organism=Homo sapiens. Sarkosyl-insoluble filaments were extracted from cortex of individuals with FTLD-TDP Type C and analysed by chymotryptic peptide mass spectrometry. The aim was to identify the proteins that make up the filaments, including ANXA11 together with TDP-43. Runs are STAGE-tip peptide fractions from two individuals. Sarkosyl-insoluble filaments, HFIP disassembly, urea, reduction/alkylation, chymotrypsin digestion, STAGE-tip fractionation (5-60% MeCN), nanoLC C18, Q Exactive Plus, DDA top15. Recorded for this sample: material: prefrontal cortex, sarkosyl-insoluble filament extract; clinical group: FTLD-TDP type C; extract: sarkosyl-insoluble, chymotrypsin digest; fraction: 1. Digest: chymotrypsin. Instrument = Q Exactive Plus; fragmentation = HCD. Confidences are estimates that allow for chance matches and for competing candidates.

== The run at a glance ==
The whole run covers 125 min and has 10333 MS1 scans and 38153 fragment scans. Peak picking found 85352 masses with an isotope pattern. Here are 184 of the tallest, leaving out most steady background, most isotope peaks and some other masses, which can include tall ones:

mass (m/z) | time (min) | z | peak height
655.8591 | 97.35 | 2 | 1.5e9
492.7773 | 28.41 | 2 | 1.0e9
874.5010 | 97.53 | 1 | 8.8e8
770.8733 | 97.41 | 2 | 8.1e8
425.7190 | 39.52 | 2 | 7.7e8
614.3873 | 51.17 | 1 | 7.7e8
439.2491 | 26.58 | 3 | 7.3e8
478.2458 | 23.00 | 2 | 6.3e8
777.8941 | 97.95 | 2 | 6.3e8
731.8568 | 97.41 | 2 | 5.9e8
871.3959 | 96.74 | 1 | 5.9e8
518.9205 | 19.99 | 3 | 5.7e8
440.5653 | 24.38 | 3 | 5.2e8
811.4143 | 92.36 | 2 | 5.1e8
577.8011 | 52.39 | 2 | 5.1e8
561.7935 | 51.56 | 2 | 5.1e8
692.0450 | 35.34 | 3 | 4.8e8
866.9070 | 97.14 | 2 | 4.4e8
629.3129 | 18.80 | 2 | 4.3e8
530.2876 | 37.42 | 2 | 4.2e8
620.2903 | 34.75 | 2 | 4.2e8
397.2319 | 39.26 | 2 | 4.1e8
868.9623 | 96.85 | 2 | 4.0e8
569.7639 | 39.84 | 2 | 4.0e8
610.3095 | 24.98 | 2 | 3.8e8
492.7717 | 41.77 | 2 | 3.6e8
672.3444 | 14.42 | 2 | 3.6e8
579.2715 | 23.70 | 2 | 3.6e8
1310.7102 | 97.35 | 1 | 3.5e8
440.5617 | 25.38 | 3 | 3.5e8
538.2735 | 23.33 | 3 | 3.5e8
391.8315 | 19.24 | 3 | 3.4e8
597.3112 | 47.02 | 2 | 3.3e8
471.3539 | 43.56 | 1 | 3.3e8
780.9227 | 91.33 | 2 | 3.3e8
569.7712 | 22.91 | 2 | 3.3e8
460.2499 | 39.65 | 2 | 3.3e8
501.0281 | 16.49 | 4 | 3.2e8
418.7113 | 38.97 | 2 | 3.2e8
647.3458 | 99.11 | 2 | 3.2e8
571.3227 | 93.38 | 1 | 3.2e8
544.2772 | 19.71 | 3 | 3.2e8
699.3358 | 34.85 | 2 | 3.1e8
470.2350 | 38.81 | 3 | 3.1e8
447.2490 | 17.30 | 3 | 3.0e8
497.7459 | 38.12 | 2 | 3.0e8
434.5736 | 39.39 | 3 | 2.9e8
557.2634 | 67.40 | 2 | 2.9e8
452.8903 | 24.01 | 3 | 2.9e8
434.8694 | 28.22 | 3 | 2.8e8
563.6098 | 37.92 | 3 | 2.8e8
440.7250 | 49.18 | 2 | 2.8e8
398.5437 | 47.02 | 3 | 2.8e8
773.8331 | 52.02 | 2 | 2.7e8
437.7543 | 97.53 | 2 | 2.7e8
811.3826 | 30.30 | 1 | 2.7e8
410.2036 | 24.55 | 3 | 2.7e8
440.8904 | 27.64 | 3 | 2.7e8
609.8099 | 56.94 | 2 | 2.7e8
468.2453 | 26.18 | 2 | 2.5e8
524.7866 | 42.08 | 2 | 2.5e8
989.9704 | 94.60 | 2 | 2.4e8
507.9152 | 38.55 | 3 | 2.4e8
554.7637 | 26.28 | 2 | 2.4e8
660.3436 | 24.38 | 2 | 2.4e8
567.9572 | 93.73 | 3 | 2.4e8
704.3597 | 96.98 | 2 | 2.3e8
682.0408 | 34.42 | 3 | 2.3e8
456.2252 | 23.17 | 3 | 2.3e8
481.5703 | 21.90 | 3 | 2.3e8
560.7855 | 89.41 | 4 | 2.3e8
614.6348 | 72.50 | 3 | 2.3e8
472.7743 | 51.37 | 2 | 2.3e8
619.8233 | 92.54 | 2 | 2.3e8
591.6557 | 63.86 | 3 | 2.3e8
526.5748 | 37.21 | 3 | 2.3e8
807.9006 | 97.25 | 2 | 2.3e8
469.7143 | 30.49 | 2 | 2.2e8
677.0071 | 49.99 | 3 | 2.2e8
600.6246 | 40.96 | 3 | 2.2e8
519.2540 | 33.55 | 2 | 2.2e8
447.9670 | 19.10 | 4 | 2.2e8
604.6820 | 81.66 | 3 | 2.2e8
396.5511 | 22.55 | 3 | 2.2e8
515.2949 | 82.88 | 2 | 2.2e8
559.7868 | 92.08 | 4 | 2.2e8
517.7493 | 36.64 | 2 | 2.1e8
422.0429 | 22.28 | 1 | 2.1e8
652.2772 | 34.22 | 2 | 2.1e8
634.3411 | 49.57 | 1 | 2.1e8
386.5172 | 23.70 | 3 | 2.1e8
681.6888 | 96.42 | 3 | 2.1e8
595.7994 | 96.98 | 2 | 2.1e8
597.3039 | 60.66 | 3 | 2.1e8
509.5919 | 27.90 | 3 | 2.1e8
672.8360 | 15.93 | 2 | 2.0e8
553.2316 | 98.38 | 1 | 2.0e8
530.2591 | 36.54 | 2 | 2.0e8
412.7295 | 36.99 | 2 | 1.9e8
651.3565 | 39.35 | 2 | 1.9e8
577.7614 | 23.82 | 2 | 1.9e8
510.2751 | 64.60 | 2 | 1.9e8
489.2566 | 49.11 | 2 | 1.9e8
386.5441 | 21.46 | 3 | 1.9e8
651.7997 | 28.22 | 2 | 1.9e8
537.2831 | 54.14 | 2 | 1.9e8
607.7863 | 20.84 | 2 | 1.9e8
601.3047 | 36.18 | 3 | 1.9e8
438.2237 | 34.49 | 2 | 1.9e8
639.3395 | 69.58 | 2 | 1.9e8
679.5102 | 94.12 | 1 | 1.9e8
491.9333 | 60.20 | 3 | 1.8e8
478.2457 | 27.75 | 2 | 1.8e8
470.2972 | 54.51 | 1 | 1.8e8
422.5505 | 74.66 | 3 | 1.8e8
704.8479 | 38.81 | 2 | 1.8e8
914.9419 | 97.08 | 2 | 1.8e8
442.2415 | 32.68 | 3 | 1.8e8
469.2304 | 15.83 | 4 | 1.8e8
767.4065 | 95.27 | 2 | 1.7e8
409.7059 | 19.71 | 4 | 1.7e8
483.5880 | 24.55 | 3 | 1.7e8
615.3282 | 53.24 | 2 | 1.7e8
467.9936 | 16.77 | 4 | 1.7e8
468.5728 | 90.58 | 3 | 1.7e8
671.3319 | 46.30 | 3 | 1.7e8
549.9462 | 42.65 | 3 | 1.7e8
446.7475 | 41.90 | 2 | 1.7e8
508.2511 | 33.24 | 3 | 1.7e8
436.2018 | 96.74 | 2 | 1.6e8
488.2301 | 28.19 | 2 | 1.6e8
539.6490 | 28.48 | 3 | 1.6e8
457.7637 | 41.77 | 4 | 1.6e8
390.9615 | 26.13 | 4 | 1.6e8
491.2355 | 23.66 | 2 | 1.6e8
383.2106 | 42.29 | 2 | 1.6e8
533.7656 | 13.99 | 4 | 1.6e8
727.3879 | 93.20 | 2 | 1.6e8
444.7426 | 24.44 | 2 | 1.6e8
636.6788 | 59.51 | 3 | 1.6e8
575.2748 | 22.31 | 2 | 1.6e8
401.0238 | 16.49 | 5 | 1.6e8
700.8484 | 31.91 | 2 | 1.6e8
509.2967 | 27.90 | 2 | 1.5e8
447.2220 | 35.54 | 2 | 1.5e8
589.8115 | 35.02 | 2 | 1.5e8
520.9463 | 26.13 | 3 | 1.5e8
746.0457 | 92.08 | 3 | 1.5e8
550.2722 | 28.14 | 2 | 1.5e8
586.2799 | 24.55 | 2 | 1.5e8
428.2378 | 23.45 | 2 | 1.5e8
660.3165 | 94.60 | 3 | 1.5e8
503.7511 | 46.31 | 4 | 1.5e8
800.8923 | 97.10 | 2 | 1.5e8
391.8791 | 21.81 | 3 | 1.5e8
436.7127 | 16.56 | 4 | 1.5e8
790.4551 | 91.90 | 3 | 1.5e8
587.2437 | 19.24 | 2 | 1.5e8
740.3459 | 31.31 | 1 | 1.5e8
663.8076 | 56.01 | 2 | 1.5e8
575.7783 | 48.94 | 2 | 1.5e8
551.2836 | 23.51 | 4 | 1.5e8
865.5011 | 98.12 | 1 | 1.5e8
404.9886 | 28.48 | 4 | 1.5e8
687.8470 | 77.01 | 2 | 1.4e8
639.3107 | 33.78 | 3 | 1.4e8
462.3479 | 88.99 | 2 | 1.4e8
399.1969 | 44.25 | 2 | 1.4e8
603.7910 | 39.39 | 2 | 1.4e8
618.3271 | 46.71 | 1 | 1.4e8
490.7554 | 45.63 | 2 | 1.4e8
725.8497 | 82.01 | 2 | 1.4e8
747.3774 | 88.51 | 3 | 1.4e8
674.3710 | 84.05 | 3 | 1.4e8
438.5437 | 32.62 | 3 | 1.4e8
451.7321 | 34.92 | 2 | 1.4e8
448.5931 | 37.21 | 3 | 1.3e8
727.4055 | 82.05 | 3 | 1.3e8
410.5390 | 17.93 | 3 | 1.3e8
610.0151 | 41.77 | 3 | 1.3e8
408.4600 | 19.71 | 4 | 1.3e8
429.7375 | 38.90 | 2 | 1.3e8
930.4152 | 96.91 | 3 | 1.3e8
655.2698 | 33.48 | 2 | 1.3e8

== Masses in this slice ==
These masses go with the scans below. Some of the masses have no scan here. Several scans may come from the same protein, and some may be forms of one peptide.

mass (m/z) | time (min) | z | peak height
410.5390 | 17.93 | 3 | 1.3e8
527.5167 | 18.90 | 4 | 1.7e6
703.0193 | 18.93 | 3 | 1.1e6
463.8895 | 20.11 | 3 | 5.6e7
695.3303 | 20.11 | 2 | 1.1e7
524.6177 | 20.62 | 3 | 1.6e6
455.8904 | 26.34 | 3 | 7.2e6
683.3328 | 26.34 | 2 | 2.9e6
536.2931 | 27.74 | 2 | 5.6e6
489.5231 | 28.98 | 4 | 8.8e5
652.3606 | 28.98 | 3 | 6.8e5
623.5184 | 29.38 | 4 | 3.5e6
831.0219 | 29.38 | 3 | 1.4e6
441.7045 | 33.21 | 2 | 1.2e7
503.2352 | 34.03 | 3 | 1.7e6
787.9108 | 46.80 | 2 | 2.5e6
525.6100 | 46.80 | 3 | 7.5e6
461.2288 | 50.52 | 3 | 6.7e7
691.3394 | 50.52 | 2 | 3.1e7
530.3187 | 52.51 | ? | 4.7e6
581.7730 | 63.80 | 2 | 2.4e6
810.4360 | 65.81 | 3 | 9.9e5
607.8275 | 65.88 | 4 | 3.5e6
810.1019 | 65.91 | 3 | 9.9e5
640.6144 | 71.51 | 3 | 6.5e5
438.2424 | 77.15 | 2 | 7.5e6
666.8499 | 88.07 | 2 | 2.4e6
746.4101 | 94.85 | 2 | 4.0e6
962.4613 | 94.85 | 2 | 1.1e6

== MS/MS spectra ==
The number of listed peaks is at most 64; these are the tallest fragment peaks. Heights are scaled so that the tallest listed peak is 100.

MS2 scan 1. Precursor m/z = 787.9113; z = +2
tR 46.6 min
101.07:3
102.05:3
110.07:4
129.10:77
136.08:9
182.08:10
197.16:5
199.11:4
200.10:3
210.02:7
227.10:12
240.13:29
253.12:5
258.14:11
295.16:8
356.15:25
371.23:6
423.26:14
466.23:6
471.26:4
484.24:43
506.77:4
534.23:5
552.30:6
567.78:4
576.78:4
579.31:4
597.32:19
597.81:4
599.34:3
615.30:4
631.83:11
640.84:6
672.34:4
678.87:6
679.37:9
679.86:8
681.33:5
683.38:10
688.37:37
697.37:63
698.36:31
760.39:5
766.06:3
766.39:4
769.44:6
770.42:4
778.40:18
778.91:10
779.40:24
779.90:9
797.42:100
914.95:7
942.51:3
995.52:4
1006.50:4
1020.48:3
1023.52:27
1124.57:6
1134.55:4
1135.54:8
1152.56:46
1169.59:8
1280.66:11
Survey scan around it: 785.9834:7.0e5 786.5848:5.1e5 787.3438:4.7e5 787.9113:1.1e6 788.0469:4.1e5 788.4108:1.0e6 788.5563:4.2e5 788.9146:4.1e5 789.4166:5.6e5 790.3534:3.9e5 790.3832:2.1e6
Likeliest peptide: QAVRNEVPEEKLY (0.99)
From: Plasma membrane calcium-transporting ATPase 4 (ATP2B4, P23634)
Marked peaks:
y1 +Y	182.08
y2 +L	295.16
y3 +K	423.26
y4 +E	552.30
y6 +PE	778.40
y8 +EV	1006.50
y11^2 +VRN	688.37
b2 +QA	200.10
b6	698.36
b7 +V	797.42
b9 +PE	1023.52
b10 +E	1152.56
b10^2	576.78
b11 +K	1280.66
b11^2	640.84
b12^2 +L	697.37
y6-H2O	760.39
y11-NH3^2	679.86
b6-NH3	681.33
b10-H2O	1134.55
b10-NH3	1135.54
b10-H2O^2	567.78
b11-H2O^2	631.83
a1	101.07
a9	995.52
a10	1124.57
p-H2O^2	778.91
int PE-CO	199.11
int PE	227.10
int EK-H2O	240.13
int EK	258.14
int PEE	356.15
int EKL	371.23
int PEEK	484.24
int PEEKL	597.32
imm. E	102.05
imm. Y	136.08

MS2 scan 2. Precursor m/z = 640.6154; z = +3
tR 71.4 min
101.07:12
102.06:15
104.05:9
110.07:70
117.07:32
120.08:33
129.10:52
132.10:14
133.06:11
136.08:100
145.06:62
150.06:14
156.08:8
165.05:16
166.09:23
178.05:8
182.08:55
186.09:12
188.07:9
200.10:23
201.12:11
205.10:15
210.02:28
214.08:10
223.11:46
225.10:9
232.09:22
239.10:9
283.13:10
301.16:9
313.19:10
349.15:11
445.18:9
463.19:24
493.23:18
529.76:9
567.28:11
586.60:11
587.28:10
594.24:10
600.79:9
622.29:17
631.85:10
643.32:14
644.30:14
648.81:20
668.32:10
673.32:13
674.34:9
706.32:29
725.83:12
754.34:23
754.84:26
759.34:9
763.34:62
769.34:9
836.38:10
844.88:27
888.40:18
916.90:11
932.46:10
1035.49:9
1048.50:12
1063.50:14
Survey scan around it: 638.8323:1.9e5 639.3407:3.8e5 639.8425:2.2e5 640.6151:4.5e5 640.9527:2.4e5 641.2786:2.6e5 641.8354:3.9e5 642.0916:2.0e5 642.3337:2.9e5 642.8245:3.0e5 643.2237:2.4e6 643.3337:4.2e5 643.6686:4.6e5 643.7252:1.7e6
Likeliest peptide: SGSYNDYLRAAQMHSGY (0.99)
From: RNA-binding protein 14 (RBM14, Q96PK6)
Marked peaks:
y1 +Y	182.08
y2 +G	239.10
y4 +HS	463.19
y5 +M	594.24
y10^2	567.28
y11^2 +Y	648.81
y12^2 +D	706.32
y13^2 +N	763.34
y14^2 +Y	844.88
y15^2 +S	888.40
y16^2 +G	916.90
b2 +SG	145.06
b3 +S	232.09
y4-H2O	445.18
y13-H2O^2	754.34
y13-NH3^2	754.84
b3-H2O	214.08
a2	117.07
int AQ	200.10
int HS	225.10
imm. Q	101.07
imm. M	104.05
imm. H	110.07
imm. Y	136.08

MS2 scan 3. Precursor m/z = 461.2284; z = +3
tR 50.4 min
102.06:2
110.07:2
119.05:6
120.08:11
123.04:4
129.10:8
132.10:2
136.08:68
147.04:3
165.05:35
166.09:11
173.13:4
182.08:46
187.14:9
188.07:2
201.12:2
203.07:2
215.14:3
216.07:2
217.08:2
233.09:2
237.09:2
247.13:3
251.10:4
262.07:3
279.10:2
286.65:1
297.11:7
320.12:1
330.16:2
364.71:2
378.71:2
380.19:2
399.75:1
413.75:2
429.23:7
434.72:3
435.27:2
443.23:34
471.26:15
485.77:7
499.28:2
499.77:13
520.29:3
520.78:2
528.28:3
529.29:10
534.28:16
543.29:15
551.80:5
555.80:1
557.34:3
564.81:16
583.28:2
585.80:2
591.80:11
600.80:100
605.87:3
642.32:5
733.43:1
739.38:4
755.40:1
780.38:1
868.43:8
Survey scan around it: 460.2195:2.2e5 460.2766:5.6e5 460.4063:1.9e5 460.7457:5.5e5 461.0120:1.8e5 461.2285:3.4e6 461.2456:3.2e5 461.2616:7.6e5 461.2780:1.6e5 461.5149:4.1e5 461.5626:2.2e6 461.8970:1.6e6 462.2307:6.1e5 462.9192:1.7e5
Likeliest peptide: GSDRRLAELSDY (0.99)
From: RNA-binding protein 14 (RBM14, Q96PK6)
Marked peaks:
y1 +Y	182.08
y2 +D	297.11
b5^2	286.65
b7^2 +LA	378.71
b8^2 +E	443.23
b9^2 +L	499.77
b10^2 +S	543.29
b11^2 +D	600.80
y2-H2O	279.10
b7-NH3	739.38
b8-NH3	868.43
b8-NH3^2	434.72
b10-H2O^2	534.28
b11-H2O^2	591.80
int LS-CO	173.13
int LS	201.12
int SD	203.07
imm. E	102.06
imm. Y	136.08

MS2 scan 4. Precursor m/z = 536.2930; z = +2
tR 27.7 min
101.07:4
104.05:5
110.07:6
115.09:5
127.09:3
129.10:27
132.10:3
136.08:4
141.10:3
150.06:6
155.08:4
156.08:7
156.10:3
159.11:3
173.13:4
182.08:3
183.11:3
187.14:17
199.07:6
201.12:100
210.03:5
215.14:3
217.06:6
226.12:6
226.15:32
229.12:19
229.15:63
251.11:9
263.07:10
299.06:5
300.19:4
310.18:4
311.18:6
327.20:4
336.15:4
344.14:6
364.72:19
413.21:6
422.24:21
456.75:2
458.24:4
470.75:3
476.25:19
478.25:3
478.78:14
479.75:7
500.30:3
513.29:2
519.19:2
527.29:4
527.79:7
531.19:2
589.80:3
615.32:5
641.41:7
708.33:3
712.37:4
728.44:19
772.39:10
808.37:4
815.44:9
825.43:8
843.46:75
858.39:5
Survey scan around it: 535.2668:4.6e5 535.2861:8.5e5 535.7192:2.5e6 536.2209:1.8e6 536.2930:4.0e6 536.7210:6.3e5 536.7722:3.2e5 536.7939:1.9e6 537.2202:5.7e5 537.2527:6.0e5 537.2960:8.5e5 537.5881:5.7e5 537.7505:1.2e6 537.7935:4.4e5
Likeliest peptide: DIDSGRKAPL (0.99)
From: Plasma membrane calcium-transporting ATPase 4 (ATP2B4, P23634)
Marked peaks:
y1 +L	132.10
y2 +P	229.15
y3 +A	300.19
y6 +GRK	641.41
y7 +S	728.44
y7^2	364.72
y8^2 +D	422.24
y9^2 +I	478.78
b2 +DI	229.12
b3 +D	344.14
b7	772.39
b9^2 +AP	470.75
b8-H2O	825.43
b8-H2O^2	413.21
a2	201.12
p-H2O^2	527.29

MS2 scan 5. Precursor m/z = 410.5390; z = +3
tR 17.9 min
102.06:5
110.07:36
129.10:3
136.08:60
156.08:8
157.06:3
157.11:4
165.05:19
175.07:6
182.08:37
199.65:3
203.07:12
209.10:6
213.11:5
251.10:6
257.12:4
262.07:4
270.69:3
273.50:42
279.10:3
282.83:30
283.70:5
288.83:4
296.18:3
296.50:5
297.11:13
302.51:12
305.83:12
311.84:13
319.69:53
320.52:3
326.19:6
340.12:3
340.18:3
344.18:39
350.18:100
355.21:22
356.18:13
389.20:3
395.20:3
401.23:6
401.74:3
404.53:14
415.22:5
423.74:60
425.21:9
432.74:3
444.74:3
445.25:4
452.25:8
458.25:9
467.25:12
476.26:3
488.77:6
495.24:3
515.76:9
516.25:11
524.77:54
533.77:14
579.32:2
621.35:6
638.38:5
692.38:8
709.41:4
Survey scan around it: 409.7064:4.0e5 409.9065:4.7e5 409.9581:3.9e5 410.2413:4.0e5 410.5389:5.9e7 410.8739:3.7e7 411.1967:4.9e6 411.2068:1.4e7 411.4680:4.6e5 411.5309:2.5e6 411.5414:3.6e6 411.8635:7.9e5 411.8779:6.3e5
Likeliest peptide: RRLPDAHSDY (0.99)
From: RNA-binding protein 14 (RBM14, Q96PK6)
Marked peaks:
y1 +Y	182.08
y2 +D	297.11
b2^2 +RR	157.11
b5 +LPD	638.38
b5^2	319.69
b6 +A	709.41
b6^2	355.21
b7^2 +H	423.74
b8^2 +S	467.25
b9^2 +D	524.77
y2-H2O	279.10
b2-NH3	296.18
b5-NH3	621.35
b6-NH3	692.38
b7-NH3^2	415.22
b8-H2O^2	458.25
b9-H2O^2	515.76
b9-NH3^2	516.25
p-H2O^3	404.53
int SD-CO	175.07
int SD	203.07
int AH	209.10
int HSD	340.12
imm. H	110.07
imm. Y	136.08

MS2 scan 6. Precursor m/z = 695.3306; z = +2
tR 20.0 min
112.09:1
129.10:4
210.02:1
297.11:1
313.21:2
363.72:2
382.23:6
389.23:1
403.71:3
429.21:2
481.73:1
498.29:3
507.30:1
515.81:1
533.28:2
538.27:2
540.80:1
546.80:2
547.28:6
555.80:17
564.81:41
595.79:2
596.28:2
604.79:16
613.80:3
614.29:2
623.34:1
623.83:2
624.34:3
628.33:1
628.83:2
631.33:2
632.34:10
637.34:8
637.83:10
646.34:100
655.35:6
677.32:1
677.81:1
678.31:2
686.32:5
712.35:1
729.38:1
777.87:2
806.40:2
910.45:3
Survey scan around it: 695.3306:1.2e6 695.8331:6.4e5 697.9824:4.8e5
Likeliest peptide: RRS[Phospho]PTKSSLDY (0.99)
From: RNA-binding protein 14 (RBM14, Q96PK6)
Marked peaks:
y2 +DY	297.11
y6	712.35
y8 +PT	910.45
b2 +RR	313.21
b5 +S[Phospho]PT	678.31
b6 +K	806.40
b6^2	403.71
b9^2 +SSL	547.28
b10^2 +D	604.79
b3-H3PO4	382.23
b8-H2O^2	481.73
b9-H3PO4^2	498.29
b9-H2O^2	538.27
b10-H3PO4^2	555.80
b10-H2O^2	595.79
b10-NH3^2	596.28
p-H3PO4^2	646.34
p-H2O^2	686.32
imm. R-NH3	112.09

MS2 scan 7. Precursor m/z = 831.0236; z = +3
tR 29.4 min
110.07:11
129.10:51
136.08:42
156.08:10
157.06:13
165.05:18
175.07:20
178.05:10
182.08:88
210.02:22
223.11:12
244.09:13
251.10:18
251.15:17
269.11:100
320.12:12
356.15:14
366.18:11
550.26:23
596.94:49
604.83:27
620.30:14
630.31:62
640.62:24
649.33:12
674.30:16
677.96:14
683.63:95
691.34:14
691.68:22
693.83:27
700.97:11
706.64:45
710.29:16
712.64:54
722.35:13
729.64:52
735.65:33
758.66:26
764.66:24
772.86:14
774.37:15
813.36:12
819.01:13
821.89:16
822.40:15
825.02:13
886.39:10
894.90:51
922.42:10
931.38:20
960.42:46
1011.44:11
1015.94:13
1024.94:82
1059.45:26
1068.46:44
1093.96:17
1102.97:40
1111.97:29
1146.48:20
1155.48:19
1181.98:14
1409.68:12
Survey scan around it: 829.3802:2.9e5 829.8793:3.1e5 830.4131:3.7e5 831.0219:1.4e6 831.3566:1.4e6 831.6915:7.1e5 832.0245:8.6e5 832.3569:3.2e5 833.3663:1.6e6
Likeliest peptide: KGLSEDTRSTSSHGTDEMESSSY (0.99)
From: PHD finger protein 6 (PHF6, Q8IWS0)
Marked peaks:
y1 +Y	182.08
y2 +S	269.11
y3 +S	356.15
y17^2	931.38
y22^2	1181.98
b6	630.31
b7^2 +T	366.18
b13^2	693.83
b14^2 +G	722.35
b15^2 +T	772.86
b17^2 +DE	894.90
b18^2 +M	960.42
b19^2 +E	1024.94
b20^2 +S	1068.46
b21^2 +S	1111.97
b22^2 +S	1155.48
y2-H2O	251.10
b17-NH3^2	886.39
b19-H2O^2	1015.94
b20-H2O^2	1059.45
b21-H2O^2	1102.97
b22-H2O^2	1146.48
p-H2O^3	825.02
int SS-H2O	157.06
int SS	175.07
imm. H	110.07
imm. Y	136.08

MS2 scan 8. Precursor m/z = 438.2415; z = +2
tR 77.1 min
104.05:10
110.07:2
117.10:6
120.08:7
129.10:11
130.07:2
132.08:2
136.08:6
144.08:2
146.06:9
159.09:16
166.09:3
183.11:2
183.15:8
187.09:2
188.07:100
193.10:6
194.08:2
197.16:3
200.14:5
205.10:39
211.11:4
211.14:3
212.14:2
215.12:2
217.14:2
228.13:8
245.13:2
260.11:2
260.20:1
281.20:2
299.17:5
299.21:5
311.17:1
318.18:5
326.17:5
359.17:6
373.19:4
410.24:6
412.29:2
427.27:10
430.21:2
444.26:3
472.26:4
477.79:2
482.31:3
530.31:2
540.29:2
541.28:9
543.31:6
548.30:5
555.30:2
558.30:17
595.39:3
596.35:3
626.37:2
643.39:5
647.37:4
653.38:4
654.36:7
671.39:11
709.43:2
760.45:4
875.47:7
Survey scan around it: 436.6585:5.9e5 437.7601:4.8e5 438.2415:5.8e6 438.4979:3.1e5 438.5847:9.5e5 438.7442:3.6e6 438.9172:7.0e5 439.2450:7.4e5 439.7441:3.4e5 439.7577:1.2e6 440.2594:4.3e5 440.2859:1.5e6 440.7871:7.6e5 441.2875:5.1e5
Likeliest peptide: KAVQMLW (0.98)
From: Plasma membrane calcium-transporting ATPase 4 (ATP2B4, P23634) (or a close relative)
Marked peaks:
y1 +W	205.10
y2 +L	318.18
b2 +KA	200.14
b3 +V	299.21
b4 +Q	427.27
b5 +M	558.30
b6 +L	671.39
y1-H2O	187.09
b2-NH3	183.11
b3-H2O	281.20
b4-NH3	410.24
b5-H2O	540.29
b5-NH3	541.28
b6-H2O	653.38
b6-NH3	654.36
a5	530.31
a6	643.39
p	875.47
int AVQ	299.17
int VQM	359.17
int QML	373.19
int VQML	472.26
imm. M	104.05
imm. W	159.09

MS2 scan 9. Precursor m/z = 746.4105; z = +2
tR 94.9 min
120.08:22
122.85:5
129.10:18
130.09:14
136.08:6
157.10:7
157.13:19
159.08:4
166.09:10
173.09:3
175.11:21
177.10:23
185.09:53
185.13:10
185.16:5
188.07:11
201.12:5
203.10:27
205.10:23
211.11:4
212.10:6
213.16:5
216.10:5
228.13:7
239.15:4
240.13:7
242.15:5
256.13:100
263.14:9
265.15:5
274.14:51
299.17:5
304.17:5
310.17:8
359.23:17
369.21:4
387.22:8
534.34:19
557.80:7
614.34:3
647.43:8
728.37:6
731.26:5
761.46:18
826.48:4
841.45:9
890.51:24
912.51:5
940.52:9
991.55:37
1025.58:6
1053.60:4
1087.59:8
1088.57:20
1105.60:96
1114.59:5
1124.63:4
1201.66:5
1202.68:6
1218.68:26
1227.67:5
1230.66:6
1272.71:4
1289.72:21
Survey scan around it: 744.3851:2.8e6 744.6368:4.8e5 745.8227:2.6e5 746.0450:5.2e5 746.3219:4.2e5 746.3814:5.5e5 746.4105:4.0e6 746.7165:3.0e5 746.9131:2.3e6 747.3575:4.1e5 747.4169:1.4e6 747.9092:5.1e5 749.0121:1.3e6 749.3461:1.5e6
Likeliest peptide: TTAINTENIRLVF (0.99)
From: Guanine nucleotide-binding protein subunit alpha-13 (GNA13, Q14344)
Marked peaks:
y1 +F	166.09
y2 +V	265.15
y4 +RL	534.34
y5 +I	647.43
y6 +N	761.46
y7 +E	890.51
y8 +T	991.55
y9 +N	1105.60
y10 +I	1218.68
y11 +A	1289.72
b2 +TT	203.10
b3 +A	274.14
b4 +I	387.22
b10^2	557.80
b11 +L	1227.67
b11^2	614.34
y9-H2O	1087.59
y9-NH3	1088.57
y10-NH3	1201.66
b2-H2O	185.09
b3-H2O	256.13
b4-H2O	369.21
a2	175.11
a4	359.23
int AI-CO	157.13
int TA	173.09
int AI	185.13
int LV-CO	185.16
int LV	213.16
int NT	216.10
int IN	228.13
int AIN	299.17
imm. F	120.08
y10-NH3 M+1	1202.68

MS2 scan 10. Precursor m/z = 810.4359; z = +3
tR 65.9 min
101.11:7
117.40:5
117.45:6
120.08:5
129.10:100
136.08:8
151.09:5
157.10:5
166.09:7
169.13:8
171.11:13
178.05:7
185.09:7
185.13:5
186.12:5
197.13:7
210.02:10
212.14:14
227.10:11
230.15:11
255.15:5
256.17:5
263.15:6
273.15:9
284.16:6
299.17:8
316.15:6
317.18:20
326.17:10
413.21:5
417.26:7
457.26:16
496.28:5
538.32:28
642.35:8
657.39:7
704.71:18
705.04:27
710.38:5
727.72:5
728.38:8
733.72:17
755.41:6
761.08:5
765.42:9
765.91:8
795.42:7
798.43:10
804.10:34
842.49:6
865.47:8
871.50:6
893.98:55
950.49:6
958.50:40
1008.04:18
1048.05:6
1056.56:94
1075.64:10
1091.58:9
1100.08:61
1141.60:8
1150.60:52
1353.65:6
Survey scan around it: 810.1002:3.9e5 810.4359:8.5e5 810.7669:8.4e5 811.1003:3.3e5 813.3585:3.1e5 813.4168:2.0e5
Likeliest peptide: KTSPVEGLSGNPADLEKRRQVF picked at isotope +1 (0.99)
From: Plasma membrane calcium-transporting ATPase 4 (ATP2B4, P23634)
Marked peaks:
y1 +F	166.09
y6^2	417.26
y8 +LE	1075.64
y8^2	538.32
y13^2	765.42
y15^2 +LS	865.47
y16^2 +G	893.98
y17^2 +E	958.50
y18^2 +V	1008.04
y19^2 +P	1056.56
y19^3	704.71
y20^2 +S	1100.08
y20^3	733.72
y21^2 +T	1150.60
b2 +KT	230.15
b3 +S	317.18
b6 +PVE	642.35
b14	1353.65
y12-NH3^2	728.38
y19-NH3^2	1048.05
y21-H2O^2	1141.60
b2-H2O	212.14
b3-H2O	299.17
b5-NH3	496.28
b8-NH3	795.42
a1	101.11
p-H2O^3	804.10
int SP-CO	157.10
int PV-CO	169.13
int GL	171.11
int SP	185.09
int PV	197.13
int SPV	284.16
int PVE	326.17
int SPVE	413.21
imm. F	120.08
y19^3 M+1	705.04

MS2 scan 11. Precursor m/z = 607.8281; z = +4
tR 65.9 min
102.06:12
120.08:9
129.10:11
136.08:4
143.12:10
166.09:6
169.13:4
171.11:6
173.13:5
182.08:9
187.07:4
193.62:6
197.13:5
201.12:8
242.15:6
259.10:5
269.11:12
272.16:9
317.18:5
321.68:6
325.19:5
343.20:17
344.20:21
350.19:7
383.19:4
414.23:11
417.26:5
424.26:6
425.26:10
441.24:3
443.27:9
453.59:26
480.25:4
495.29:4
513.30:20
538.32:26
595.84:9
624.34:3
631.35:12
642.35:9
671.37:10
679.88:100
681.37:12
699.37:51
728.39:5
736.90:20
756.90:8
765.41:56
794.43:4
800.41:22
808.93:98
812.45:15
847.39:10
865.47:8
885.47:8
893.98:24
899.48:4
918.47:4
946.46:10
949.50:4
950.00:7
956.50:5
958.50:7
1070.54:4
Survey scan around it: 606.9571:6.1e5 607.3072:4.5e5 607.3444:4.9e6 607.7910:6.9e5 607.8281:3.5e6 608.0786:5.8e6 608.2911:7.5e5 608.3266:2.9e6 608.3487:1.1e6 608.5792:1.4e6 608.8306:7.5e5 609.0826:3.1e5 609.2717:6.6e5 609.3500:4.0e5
Likeliest peptide: KTSPVEGLSGNPADLEKRRQVF (0.99)
From: Plasma membrane calcium-transporting ATPase 4 (ATP2B4, P23634)
Marked peaks:
y1 +F	166.09
y6^2	417.26
y8^2 +LE	538.32
y9^2 +D	595.84
y10^2 +A	631.35
y11^2 +P	679.88
y11^3	453.59
y12^2 +N	736.90
y13^2 +G	765.41
y14^2 +S	808.93
y15^2 +L	865.47
y16^2 +G	893.98
y17^2 +E	958.50
b3 +KTS	317.18
b4 +P	414.23
b5 +V	513.30
b6 +E	642.35
b6^2	321.68
b7 +G	699.37
b7^2	350.19
b8 +L	812.45
b9 +S	899.48
b10 +G	956.50
b11 +N	1070.54
y11-NH3^2	671.37
y12-NH3^2	728.39
y13-NH3^2	756.90
y14-NH3^2	800.41
y16-NH3^2	885.47
y17-H2O^2	949.50
y17-NH3^2	950.00
b5-H2O	495.29
b6-H2O	624.34
b8-H2O	794.43
b9-H2O^2	441.24
int GL-CO	143.12
int PV-CO	169.13
int GL	171.11
int LS-CO	173.13
int EG	187.07
int PV	197.13
int LS	201.12
int SGN	259.10
int PVEG	383.19
imm. E	102.06
imm. F	120.08

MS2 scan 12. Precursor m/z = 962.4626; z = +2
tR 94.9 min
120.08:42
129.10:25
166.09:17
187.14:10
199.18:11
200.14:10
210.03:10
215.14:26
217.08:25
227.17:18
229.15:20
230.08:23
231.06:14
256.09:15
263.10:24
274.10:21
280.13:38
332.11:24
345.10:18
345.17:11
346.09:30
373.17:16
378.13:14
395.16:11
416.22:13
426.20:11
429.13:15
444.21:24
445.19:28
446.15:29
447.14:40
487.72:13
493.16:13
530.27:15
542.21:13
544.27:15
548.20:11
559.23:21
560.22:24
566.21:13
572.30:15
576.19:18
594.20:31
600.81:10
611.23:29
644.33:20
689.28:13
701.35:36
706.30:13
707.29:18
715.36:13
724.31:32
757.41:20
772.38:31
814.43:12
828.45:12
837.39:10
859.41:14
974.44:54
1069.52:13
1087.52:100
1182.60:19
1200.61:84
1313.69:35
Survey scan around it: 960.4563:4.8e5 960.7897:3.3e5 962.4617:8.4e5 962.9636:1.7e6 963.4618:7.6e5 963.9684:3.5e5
Likeliest peptide: GTDVAKEASDIILTDDNF (0.99)
From: Plasma membrane calcium-transporting ATPase 4 (ATP2B4, P23634) (or a close relative)
Marked peaks:
y1 +F	166.09
y2 +N	280.13
y3 +D	395.16
y5 +TD	611.23
y6 +L	724.31
y7 +I	837.39
b3 +GTD	274.10
b4 +V	373.17
b5 +A	444.21
b6 +K	572.30
b7 +E	701.35
b8 +A	772.38
b9 +S	859.41
b10 +D	974.44
b10^2	487.72
b11 +I	1087.52
b11^2	544.27
b12 +I	1200.61
b12^2	600.81
b13 +L	1313.69
y2-NH3	263.10
y3-NH3	378.13
y4-NH3	493.16
y5-NH3	594.20
y6-H2O	706.30
y6-NH3	707.29
b3-H2O	256.09
b5-H2O	426.20
b11-H2O	1069.52
b12-H2O	1182.60
a4	345.17
a5	416.22
int LT-CO	187.14
int II-CO	199.18
int AK	200.14
int LT	215.14
int TD	217.08
int II	227.17
int DN	230.08
int DD	231.06
int TDD	332.11
int DDN	345.10
int LTDD	445.19
int TDDN	446.15
imm. F	120.08

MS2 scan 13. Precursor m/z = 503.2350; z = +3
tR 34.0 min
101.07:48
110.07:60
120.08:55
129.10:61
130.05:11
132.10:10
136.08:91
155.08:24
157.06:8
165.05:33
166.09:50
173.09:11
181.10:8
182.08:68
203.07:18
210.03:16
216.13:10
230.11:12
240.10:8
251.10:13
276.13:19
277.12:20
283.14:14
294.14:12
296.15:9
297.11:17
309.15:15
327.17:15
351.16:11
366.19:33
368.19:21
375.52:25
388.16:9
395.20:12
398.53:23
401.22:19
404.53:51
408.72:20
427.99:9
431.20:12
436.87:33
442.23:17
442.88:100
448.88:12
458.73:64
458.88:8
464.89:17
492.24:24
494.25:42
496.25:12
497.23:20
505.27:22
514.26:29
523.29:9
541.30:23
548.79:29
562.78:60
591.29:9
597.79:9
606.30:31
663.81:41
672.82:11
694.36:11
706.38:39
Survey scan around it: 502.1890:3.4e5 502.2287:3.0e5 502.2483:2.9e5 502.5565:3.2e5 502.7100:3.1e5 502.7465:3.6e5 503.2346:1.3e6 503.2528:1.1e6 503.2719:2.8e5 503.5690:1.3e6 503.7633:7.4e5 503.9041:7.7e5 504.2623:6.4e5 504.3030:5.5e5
Against scan 5, the neutral mass is about 278.09 Da heavier. Shared peaks include scan 5's y1 and y2. Moved by the same mass, divided by the ion's charge: that scan's b2^2 to 296.15 (b4^2 here), b5^2 to 458.73 (b7^2 here), b6^2 to 494.25 (b8^2 here), b7^2 to 562.78 (b9^2 here), b8^2 to 606.30 (b10^2 here).
Likeliest peptide: DYRRLPDAHSDY (0.99)
From: RNA-binding protein 14 (RBM14, Q96PK6)
Marked peaks:
y1 +Y	182.08
y2 +D	297.11
y11^3	464.89
b4	591.29
b4^2	296.15
b6^2 +LP	401.22
b7^2 +D	458.73
b8^2 +A	494.25
b9^2 +H	562.78
b10^2 +S	606.30
b11^2 +D	663.81
b10-NH3^2	597.79
a2	251.10
p-H2O^3	497.23
imm. H	110.07
imm. Y	136.08

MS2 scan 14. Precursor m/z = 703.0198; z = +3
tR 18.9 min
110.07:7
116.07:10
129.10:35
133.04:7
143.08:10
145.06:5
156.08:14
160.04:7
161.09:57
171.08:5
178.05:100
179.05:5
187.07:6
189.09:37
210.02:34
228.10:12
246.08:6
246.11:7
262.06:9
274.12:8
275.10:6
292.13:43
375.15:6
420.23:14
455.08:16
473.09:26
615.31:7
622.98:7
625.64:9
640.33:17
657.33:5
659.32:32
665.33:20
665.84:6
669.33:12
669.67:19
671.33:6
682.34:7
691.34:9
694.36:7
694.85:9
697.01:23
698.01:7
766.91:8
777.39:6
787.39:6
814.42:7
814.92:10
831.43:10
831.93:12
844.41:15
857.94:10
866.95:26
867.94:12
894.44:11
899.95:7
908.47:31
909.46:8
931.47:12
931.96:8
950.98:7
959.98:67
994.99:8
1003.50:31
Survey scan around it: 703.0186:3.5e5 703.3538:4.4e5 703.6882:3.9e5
Likeliest peptide: TSGEAEQQRKSKEIDKC[Carbamidomethyl]L (0.99)
From: Guanine nucleotide-binding protein subunit alpha-13 (GNA13, Q14344)
Marked peaks:
y2 +C[Carbamidomethyl]L	292.13
y3 +K	420.23
y6 +EID	777.39
y12^2	766.91
y13^2 +E	831.43
y14^2 +A	866.95
y15^2 +E	931.47
y16^2 +G	959.98
y16^3	640.33
y17^2 +S	1003.50
y17^3	669.33
b2 +TS	189.09
b3 +G	246.11
b4 +E	375.15
b12^2	665.84
b15^2 +EID	844.41
b16^2 +K	908.47
y2-H2O	274.12
y16-H2O^2	950.98
y17-NH3^2	994.99
b2-H2O	171.08
b3-H2O	228.10
b12-NH3^2	657.33
b16-NH3^2	899.95
a2	161.09
p-H2O^3	697.01
int SG	145.06
int GE	187.07
imm. C(cam)	133.04
y17^3 M+1	669.67
y13^2 M+1	831.93

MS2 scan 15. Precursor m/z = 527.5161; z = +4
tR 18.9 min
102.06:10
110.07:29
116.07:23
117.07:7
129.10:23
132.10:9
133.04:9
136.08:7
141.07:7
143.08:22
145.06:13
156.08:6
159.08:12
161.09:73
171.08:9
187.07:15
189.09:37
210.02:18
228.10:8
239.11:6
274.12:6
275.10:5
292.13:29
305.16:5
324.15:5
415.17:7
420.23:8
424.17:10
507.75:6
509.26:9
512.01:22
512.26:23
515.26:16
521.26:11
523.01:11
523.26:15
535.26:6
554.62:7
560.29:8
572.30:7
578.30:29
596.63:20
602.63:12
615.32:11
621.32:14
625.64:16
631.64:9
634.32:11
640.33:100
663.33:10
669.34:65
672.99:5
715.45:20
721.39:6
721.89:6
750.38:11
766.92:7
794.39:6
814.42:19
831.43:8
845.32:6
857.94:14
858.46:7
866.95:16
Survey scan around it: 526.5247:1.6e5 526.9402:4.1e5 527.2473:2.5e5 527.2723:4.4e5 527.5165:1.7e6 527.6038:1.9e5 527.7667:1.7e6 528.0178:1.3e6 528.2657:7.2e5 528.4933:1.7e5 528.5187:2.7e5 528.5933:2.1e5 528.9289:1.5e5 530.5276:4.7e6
The same neutral mass as scan 14, in a different charge state and at about the same time. The peaks in common include that scan's b2, y2, y3, y12^2, y13^2, y14^2, y16^3 and y17^3.
Likeliest peptide: TSGEAEQQRKSKEIDKC[Carbamidomethyl]L (0.99)
From: Guanine nucleotide-binding protein subunit alpha-13 (GNA13, Q14344)
Marked peaks:
y1 +L	132.10
y2 +C[Carbamidomethyl]	292.13
y3 +K	420.23
y4 +D	535.26
y12^2	766.92
y13^2 +E	831.43
y13^3	554.62
y14^2 +A	866.95
y14^3	578.30
y15^3 +E	621.32
y16^3 +G	640.33
y17^3 +S	669.34
b2 +TS	189.09
y2-H2O	274.12
b2-H2O	171.08
b3-H2O	228.10
a2	161.09
p-H2O^4	523.01
p-NH3^4	523.26
int SG-CO	117.07
int SG	145.06
int GE-CO	159.08
int GE	187.07
imm. E	102.06
imm. C(cam)	133.04

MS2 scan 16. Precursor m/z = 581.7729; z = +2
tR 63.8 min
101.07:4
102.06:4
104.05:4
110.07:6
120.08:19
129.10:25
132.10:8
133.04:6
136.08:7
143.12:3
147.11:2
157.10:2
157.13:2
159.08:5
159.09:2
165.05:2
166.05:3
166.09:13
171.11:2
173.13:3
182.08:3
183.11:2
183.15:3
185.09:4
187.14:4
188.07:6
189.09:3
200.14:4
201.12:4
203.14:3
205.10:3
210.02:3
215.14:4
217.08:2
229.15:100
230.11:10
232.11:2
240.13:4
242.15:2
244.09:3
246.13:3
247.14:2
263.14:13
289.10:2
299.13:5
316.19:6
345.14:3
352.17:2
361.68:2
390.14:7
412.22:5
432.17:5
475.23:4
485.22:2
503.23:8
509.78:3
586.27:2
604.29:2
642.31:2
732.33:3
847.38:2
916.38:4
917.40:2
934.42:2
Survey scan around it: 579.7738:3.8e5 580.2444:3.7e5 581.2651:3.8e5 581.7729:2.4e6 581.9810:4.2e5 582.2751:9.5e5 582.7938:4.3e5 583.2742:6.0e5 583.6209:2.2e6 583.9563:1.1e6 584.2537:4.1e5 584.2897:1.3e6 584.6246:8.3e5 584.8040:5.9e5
Likeliest peptide: TGAC[Carbamidomethyl]ITQDSPL (0.99)
From: Plasma membrane calcium-transporting ATPase 4 (ATP2B4, P23634) (or a close relative)
Marked peaks:
y1 +L	132.10
y2 +P	229.15
y3 +S	316.19
b2 +TG	159.08
b3 +A	230.11
b4 +C[Carbamidomethyl]	390.14
b5 +I	503.23
b7 +TQ	732.33
y6-H2O	642.31
b9-H2O	916.38
a5	475.23
int SP-CO	157.10
int SP	185.09
int IT-CO	187.14
int IT	215.14
int QD	244.09
int GAC[Carbamidomethyl]	289.10
int TQD	345.14
int TQDS	432.17
imm. Q	101.07
imm. C(cam)	133.04

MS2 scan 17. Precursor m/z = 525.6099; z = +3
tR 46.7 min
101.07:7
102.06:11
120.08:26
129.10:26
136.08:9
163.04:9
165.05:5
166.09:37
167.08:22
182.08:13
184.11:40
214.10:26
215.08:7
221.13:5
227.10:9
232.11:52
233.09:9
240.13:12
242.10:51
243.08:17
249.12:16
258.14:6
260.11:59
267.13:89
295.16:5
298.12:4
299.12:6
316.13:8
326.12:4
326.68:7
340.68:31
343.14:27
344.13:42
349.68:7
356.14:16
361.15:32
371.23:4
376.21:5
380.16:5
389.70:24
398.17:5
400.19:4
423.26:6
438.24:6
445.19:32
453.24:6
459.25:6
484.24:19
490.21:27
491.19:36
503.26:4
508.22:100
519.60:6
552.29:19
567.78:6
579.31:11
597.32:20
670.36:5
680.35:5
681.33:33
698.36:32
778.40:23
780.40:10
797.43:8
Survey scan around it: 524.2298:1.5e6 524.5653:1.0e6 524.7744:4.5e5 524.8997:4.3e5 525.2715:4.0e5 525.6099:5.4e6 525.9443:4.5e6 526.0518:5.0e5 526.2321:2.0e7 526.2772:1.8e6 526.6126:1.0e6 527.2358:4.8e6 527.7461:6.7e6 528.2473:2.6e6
Same neutral mass as scan 1, at another charge and at about the same time. Shared peaks include that scan's b6, b7, y1, y2, y3 and y6.
Likeliest peptide: QAVRNEVPEEKLY (0.90)
From: Plasma membrane calcium-transporting ATPase 4 (ATP2B4, P23634)
Marked peaks:
y1 +Y	182.08
y2 +L	295.16
y3 +K	423.26
y6 +PEE	778.40
y6^2	389.70
b6	698.36
b6^2	349.68
b7 +V	797.43
b4-NH3	438.24
b5-NH3	552.29
b6-H2O	680.35
b6-NH3	681.33
b6-H2O^2	340.68
b7-NH3	780.40
b9-H2O^2	503.26
b10-H2O^2	567.78
a1	101.07
a6	670.36
p-H2O^3	519.60
int PEE	356.14
int EKL	371.23
int RNE	400.19
int PEEK	484.24
int PEEKL	597.32
imm. E	102.06
imm. Y	136.08

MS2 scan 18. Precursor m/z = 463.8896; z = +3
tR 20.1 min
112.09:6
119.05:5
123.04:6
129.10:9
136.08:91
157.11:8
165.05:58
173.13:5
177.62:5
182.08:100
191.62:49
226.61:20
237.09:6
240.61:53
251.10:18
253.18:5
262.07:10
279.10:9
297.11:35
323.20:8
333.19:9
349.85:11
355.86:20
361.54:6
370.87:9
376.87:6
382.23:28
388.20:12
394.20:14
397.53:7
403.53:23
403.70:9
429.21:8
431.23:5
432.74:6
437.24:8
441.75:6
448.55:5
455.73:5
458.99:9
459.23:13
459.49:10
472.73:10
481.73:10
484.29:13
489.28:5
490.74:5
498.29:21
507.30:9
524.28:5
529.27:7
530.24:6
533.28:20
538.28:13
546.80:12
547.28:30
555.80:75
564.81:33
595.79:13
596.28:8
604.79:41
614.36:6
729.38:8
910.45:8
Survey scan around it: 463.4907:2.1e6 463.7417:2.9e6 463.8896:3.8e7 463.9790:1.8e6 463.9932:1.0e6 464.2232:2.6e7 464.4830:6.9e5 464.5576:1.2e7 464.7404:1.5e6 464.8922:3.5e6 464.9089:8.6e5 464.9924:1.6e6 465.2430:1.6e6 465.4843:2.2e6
Same neutral mass as scan 6, in a different charge state and at about the same time. The peaks in common include that scan's b6^2, b9^2, b10^2, y2 and y8.
Likeliest peptide: RRS[Phospho]PTKSSLDY (0.99)
From: RNA-binding protein 14 (RBM14, Q96PK6)
Marked peaks:
y1 +Y	182.08
y2 +D	297.11
y8	910.45
y8^2	455.73
b2^2 +RR	157.11
b3^2 +S[Phospho]	240.61
b6^2 +PTK	403.70
b8^2 +SS	490.74
b9^2 +L	547.28
b10^2 +D	604.79
y2-H2O	279.10
b3-H3PO4	382.23
b3-H3PO4^2	191.62
b8-H3PO4^2	441.75
b8-H2O^2	481.73
b9-H3PO4^2	498.29
b9-H2O^2	538.28
b10-H3PO4^2	555.80
b10-H2O^2	595.79
b10-NH3^2	596.28
p-H3PO4^3	431.23
imm. R-NH3	112.09
imm. Y	136.08

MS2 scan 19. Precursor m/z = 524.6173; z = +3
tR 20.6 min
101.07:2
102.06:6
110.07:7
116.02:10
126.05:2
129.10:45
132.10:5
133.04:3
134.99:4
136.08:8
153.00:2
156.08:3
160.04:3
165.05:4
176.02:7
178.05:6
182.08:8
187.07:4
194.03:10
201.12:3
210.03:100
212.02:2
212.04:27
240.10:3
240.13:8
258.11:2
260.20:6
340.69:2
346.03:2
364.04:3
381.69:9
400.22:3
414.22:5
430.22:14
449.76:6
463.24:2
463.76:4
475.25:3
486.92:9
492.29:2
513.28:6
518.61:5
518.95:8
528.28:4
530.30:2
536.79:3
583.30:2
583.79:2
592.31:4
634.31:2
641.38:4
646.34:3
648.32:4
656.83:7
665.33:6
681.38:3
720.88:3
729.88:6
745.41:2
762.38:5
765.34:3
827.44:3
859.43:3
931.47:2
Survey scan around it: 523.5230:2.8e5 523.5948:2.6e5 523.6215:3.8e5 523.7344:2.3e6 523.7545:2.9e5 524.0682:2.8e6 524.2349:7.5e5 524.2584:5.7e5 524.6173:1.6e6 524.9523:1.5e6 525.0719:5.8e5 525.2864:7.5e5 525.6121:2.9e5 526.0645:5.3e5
Likeliest peptide: IRNEKGEVEQEKL (0.99)
From: Plasma membrane calcium-transporting ATPase 4 (ATP2B4, P23634)
Marked peaks:
y1 +L	132.10
y2 +K	260.20
y5 +EQE	646.34
y6 +V	745.41
y8 +GE	931.47
y12^2	729.88
y12^3	486.92
b4	513.28
b5 +K	641.38
b7 +GE	827.44
b7^2	414.22
b8^2 +V	463.76
b9^2 +E	528.28
b10^2 +Q	592.31
b11^2 +E	656.83
b12^2 +K	720.88
b6-H2O^2	340.69
b10-H2O^2	583.30
b10-NH3^2	583.79
b11-NH3^2	648.32
p-H2O^3	518.61
p-NH3^3	518.95
imm. Q	101.07
imm. E	102.06

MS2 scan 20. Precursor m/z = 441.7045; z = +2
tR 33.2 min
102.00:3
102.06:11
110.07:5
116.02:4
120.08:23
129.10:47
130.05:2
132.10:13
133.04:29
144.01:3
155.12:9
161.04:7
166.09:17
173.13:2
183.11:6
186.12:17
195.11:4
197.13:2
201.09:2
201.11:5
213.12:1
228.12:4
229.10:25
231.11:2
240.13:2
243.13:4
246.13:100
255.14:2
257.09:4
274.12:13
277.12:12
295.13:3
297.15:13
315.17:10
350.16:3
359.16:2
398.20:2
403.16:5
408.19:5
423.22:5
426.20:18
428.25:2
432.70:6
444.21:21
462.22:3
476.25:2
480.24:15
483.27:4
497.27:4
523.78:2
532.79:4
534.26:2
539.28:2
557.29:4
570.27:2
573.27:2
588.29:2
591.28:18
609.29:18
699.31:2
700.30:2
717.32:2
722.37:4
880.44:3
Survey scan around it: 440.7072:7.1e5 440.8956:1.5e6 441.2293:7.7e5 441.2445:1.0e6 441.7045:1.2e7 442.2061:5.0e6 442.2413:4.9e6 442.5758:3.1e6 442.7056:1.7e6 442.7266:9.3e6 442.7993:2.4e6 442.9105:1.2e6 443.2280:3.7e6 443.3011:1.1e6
Likeliest peptide: C[Carbamidomethyl]LEGKEF (0.99)
From: Plasma membrane calcium-transporting ATPase 4 (ATP2B4, P23634) (or a close relative)
Marked peaks:
y1 +F	166.09
y2 +E	295.13
y3 +K	423.22
y4 +G	480.24
y5 +E	609.29
y6 +L	722.37
b2 +C[Carbamidomethyl]L	274.12
b3 +E	403.16
b6 +GKE	717.32
b6^2	359.16
y2-H2O	277.12
y5-H2O	591.28
b5-H2O	570.27
b6-H2O	699.31
b6-NH3	700.30
b6-H2O^2	350.16
a1	133.04
a2	246.13
p-H2O^2	432.70
int GK	186.12
int LE	243.13
int EGK-H2O	297.15
int EGK	315.17
int LEGK	428.25
int EGKE	444.21
imm. E	102.06
imm. F	120.08

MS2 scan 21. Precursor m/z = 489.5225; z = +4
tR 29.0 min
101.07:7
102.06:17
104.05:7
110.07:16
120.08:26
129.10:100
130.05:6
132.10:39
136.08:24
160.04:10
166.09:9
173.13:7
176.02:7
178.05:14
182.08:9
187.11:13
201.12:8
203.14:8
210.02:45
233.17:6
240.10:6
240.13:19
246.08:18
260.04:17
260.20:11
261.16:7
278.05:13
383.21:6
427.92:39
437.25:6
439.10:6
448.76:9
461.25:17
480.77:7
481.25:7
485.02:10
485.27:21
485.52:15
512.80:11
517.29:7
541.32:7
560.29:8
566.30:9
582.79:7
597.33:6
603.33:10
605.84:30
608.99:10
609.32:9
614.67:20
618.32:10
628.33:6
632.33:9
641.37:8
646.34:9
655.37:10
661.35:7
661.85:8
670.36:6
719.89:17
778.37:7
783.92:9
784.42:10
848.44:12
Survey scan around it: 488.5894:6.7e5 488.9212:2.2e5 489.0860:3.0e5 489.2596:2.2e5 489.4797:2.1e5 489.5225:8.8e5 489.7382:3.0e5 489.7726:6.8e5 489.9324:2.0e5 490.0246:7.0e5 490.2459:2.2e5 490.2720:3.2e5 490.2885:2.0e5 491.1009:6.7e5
Against scan 19, this peptide measures about 383.23 Da heavier. The peaks in common include scan 19's y1, y2 and y5. Shifted by that mass, divided by the ion's charge: that scan's b7^2 to 605.84 (b10^2 here), b8^2 to 655.37 (b11^2 here), b9^2 to 719.89 (b12^2 here), b10^2 to 783.92 (b13^2 here), b11^2 to 848.44 (b14^2 here).
Likeliest peptide: NRLIRNEKGEVEQEKL (0.99)
From: Plasma membrane calcium-transporting ATPase 4 (ATP2B4, P23634)
Marked peaks:
y1 +L	132.10
y2 +K	260.20
y5 +EQE	646.34
b7^2	448.76
b8^2 +K	512.80
b9^2 +G	541.32
b10^2 +E	605.84
b11^2 +V	655.37
b11^3	437.25
b12^2 +E	719.89
b13^2 +Q	783.92
b14^2 +E	848.44
y5-H2O	628.33
b10-NH3^2	597.33
p-H2O^4	485.02
p-NH3^4	485.27
imm. Q	101.07
imm. E	102.06
p-NH3^4 M+1	485.52
b13^2 M+1	784.42

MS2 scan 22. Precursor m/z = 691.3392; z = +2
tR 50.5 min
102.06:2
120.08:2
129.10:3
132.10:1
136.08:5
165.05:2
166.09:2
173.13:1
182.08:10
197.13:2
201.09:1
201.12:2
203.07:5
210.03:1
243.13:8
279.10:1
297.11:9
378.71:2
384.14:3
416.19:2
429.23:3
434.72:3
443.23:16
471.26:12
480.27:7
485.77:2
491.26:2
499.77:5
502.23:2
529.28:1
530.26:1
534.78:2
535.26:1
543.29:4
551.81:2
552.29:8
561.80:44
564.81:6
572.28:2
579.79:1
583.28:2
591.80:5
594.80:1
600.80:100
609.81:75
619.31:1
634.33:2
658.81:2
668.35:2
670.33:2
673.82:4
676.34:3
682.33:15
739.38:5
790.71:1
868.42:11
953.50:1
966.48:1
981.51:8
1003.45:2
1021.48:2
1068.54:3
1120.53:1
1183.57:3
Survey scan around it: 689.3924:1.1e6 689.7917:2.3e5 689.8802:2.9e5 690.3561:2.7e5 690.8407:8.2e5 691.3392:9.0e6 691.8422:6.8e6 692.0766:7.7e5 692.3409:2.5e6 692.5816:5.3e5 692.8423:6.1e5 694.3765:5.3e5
The same neutral mass as scan 3, at another charge and at about the same time. Recurring here: that scan's b7^2, b8^2, b9^2, b10^2, b11^2, y1 and y2.
Likeliest peptide: GSDRRLAELSDY (0.99)
From: RNA-binding protein 14 (RBM14, Q96PK6)
Marked peaks:
y1 +Y	182.08
y2 +D	297.11
y3 +S	384.14
y8	966.48
y9^2 +R	561.80
y10^2 +D	619.31
b4	416.19
b5 +R	572.28
b7^2 +LA	378.71
b8^2 +E	443.23
b9^2 +L	499.77
b10^2 +S	543.29
b11^2 +D	600.80
y2-H2O	279.10
b6-NH3	668.35
b7-NH3	739.38
b8-NH3	868.42
b8-NH3^2	434.72
b9-NH3	981.51
b9-NH3^2	491.26
b10-NH3	1068.54
b10-NH3^2	534.78
b11-NH3	1183.57
b11-H2O^2	591.80
p-H2O^2	682.33
int LS-CO	173.13
int AE	201.09
int LS	201.12
int SD	203.07
int EL	243.13
imm. E	102.06
imm. Y	136.08

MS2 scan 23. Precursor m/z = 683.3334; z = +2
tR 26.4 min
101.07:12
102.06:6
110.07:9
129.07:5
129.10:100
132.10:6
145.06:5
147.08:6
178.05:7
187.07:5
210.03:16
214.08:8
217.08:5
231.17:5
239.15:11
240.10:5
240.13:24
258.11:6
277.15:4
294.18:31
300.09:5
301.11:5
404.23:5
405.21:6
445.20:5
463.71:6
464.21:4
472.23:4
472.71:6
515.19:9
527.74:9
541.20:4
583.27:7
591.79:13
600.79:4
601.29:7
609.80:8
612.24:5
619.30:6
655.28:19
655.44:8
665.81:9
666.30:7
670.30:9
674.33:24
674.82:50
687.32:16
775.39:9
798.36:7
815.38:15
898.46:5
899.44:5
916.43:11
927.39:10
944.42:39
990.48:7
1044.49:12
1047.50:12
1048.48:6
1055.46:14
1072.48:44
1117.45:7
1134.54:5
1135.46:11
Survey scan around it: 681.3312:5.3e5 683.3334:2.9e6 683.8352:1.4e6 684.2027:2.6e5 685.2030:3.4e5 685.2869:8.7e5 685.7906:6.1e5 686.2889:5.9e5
Likeliest peptide: QC[Carbamidomethyl]RIEQEQKF (0.99)
From: Plasma membrane calcium-transporting ATPase 4 (ATP2B4, P23634)
Marked peaks:
y2 +KF	294.18
y9^2	619.30
b3 +QC[Carbamidomethyl]R	445.20
b5 +IE	687.32
b6 +Q	815.38
b7 +E	944.42
b7^2	472.71
b8 +Q	1072.48
b9^2 +K	600.79
y2-NH3	277.15
y3-H2O	404.23
y3-NH3	405.21
b5-NH3	670.30
b6-NH3	798.36
b7-NH3	927.39
b7-H2O^2	463.71
b7-NH3^2	464.21
b8-NH3	1055.46
b8-H2O^2	527.74
b9-H2O^2	591.79
a1	101.07
a7	916.43
a8	1044.49
p-H2O^2	674.33
p-NH3^2	674.82
int EQ-H2O	240.10
int EQ	258.11
imm. E	102.06

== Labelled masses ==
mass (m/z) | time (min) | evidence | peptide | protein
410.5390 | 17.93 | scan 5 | RRLPDAHSDY | RBM14
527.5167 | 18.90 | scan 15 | TSGEAEQQRKSKEIDKC[Carbamidomethyl]L | GNA13
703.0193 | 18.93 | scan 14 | TSGEAEQQRKSKEIDKC[Carbamidomethyl]L | GNA13
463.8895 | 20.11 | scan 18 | RRS[Phospho]PTKSSLDY | RBM14
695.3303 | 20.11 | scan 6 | RRS[Phospho]PTKSSLDY | RBM14
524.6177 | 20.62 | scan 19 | IRNEKGEVEQEKL | ATP2B4
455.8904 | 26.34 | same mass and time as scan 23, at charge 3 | QC[Carbamidomethyl]RIEQEQKF | ATP2B4
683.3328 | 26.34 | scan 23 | QC[Carbamidomethyl]RIEQEQKF | ATP2B4
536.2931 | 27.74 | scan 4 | DIDSGRKAPL | ATP2B4
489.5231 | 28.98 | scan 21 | NRLIRNEKGEVEQEKL | ATP2B4
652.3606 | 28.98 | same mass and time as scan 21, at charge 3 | NRLIRNEKGEVEQEKL | ATP2B4
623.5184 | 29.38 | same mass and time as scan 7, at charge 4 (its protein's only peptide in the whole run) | KGLSEDTRSTSSHGTDEMESSSY | PHF6 (rests on one peptide)
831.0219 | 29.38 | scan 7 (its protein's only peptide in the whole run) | KGLSEDTRSTSSHGTDEMESSSY | PHF6 (rests on one peptide)
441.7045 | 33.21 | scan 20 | C[Carbamidomethyl]LEGKEF | ATP2B4 (or a close relative)
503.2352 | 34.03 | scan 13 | DYRRLPDAHSDY | RBM14
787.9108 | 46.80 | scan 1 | QAVRNEVPEEKLY | ATP2B4
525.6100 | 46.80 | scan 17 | QAVRNEVPEEKLY | ATP2B4
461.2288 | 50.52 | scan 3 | GSDRRLAELSDY | RBM14
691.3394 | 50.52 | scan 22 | GSDRRLAELSDY | RBM14
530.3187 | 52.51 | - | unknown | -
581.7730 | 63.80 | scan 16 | TGAC[Carbamidomethyl]ITQDSPL | ATP2B4 (or a close relative)
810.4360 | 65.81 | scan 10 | KTSPVEGLSGNPADLEKRRQVF picked at isotope +1 | ATP2B4
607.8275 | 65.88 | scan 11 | KTSPVEGLSGNPADLEKRRQVF | ATP2B4
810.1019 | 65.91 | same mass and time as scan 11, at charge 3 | KTSPVEGLSGNPADLEKRRQVF | ATP2B4
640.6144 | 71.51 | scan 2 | SGSYNDYLRAAQMHSGY | RBM14
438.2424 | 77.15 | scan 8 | KAVQMLW | ATP2B4 (or a close relative)
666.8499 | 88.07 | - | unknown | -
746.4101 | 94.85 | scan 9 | TTAINTENIRLVF | GNA13
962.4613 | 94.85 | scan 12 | GTDVAKEASDIILTDDNF | ATP2B4 (or a close relative)

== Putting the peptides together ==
- Scans 1, 4, 8, 10, 11, 12, 16, 17, 19, 20, 21 and 23: 10 peptides of Plasma membrane calcium-transporting ATPase 4 (ATP2B4, P23634). These scans cover residues 59-80, 181-190, 551-563, 721-743, 806-823, 860-877 and 943-952 of its 1241 residues. 4 of the peptides could also come from a close relative.
- Scans 2, 3, 5, 6, 13, 18 and 22: 5 peptides of RNA-binding protein 14 (RBM14, Q96PK6). These scans cover residues 603-614, 625-645 and 649-665 of its 669 residues.
- Scans 9, 14 and 15: 2 peptides of Guanine nucleotide-binding protein subunit alpha-13 (GNA13, Q14344). These scans cover residues 21-38 and 347-359 of its 377 residues.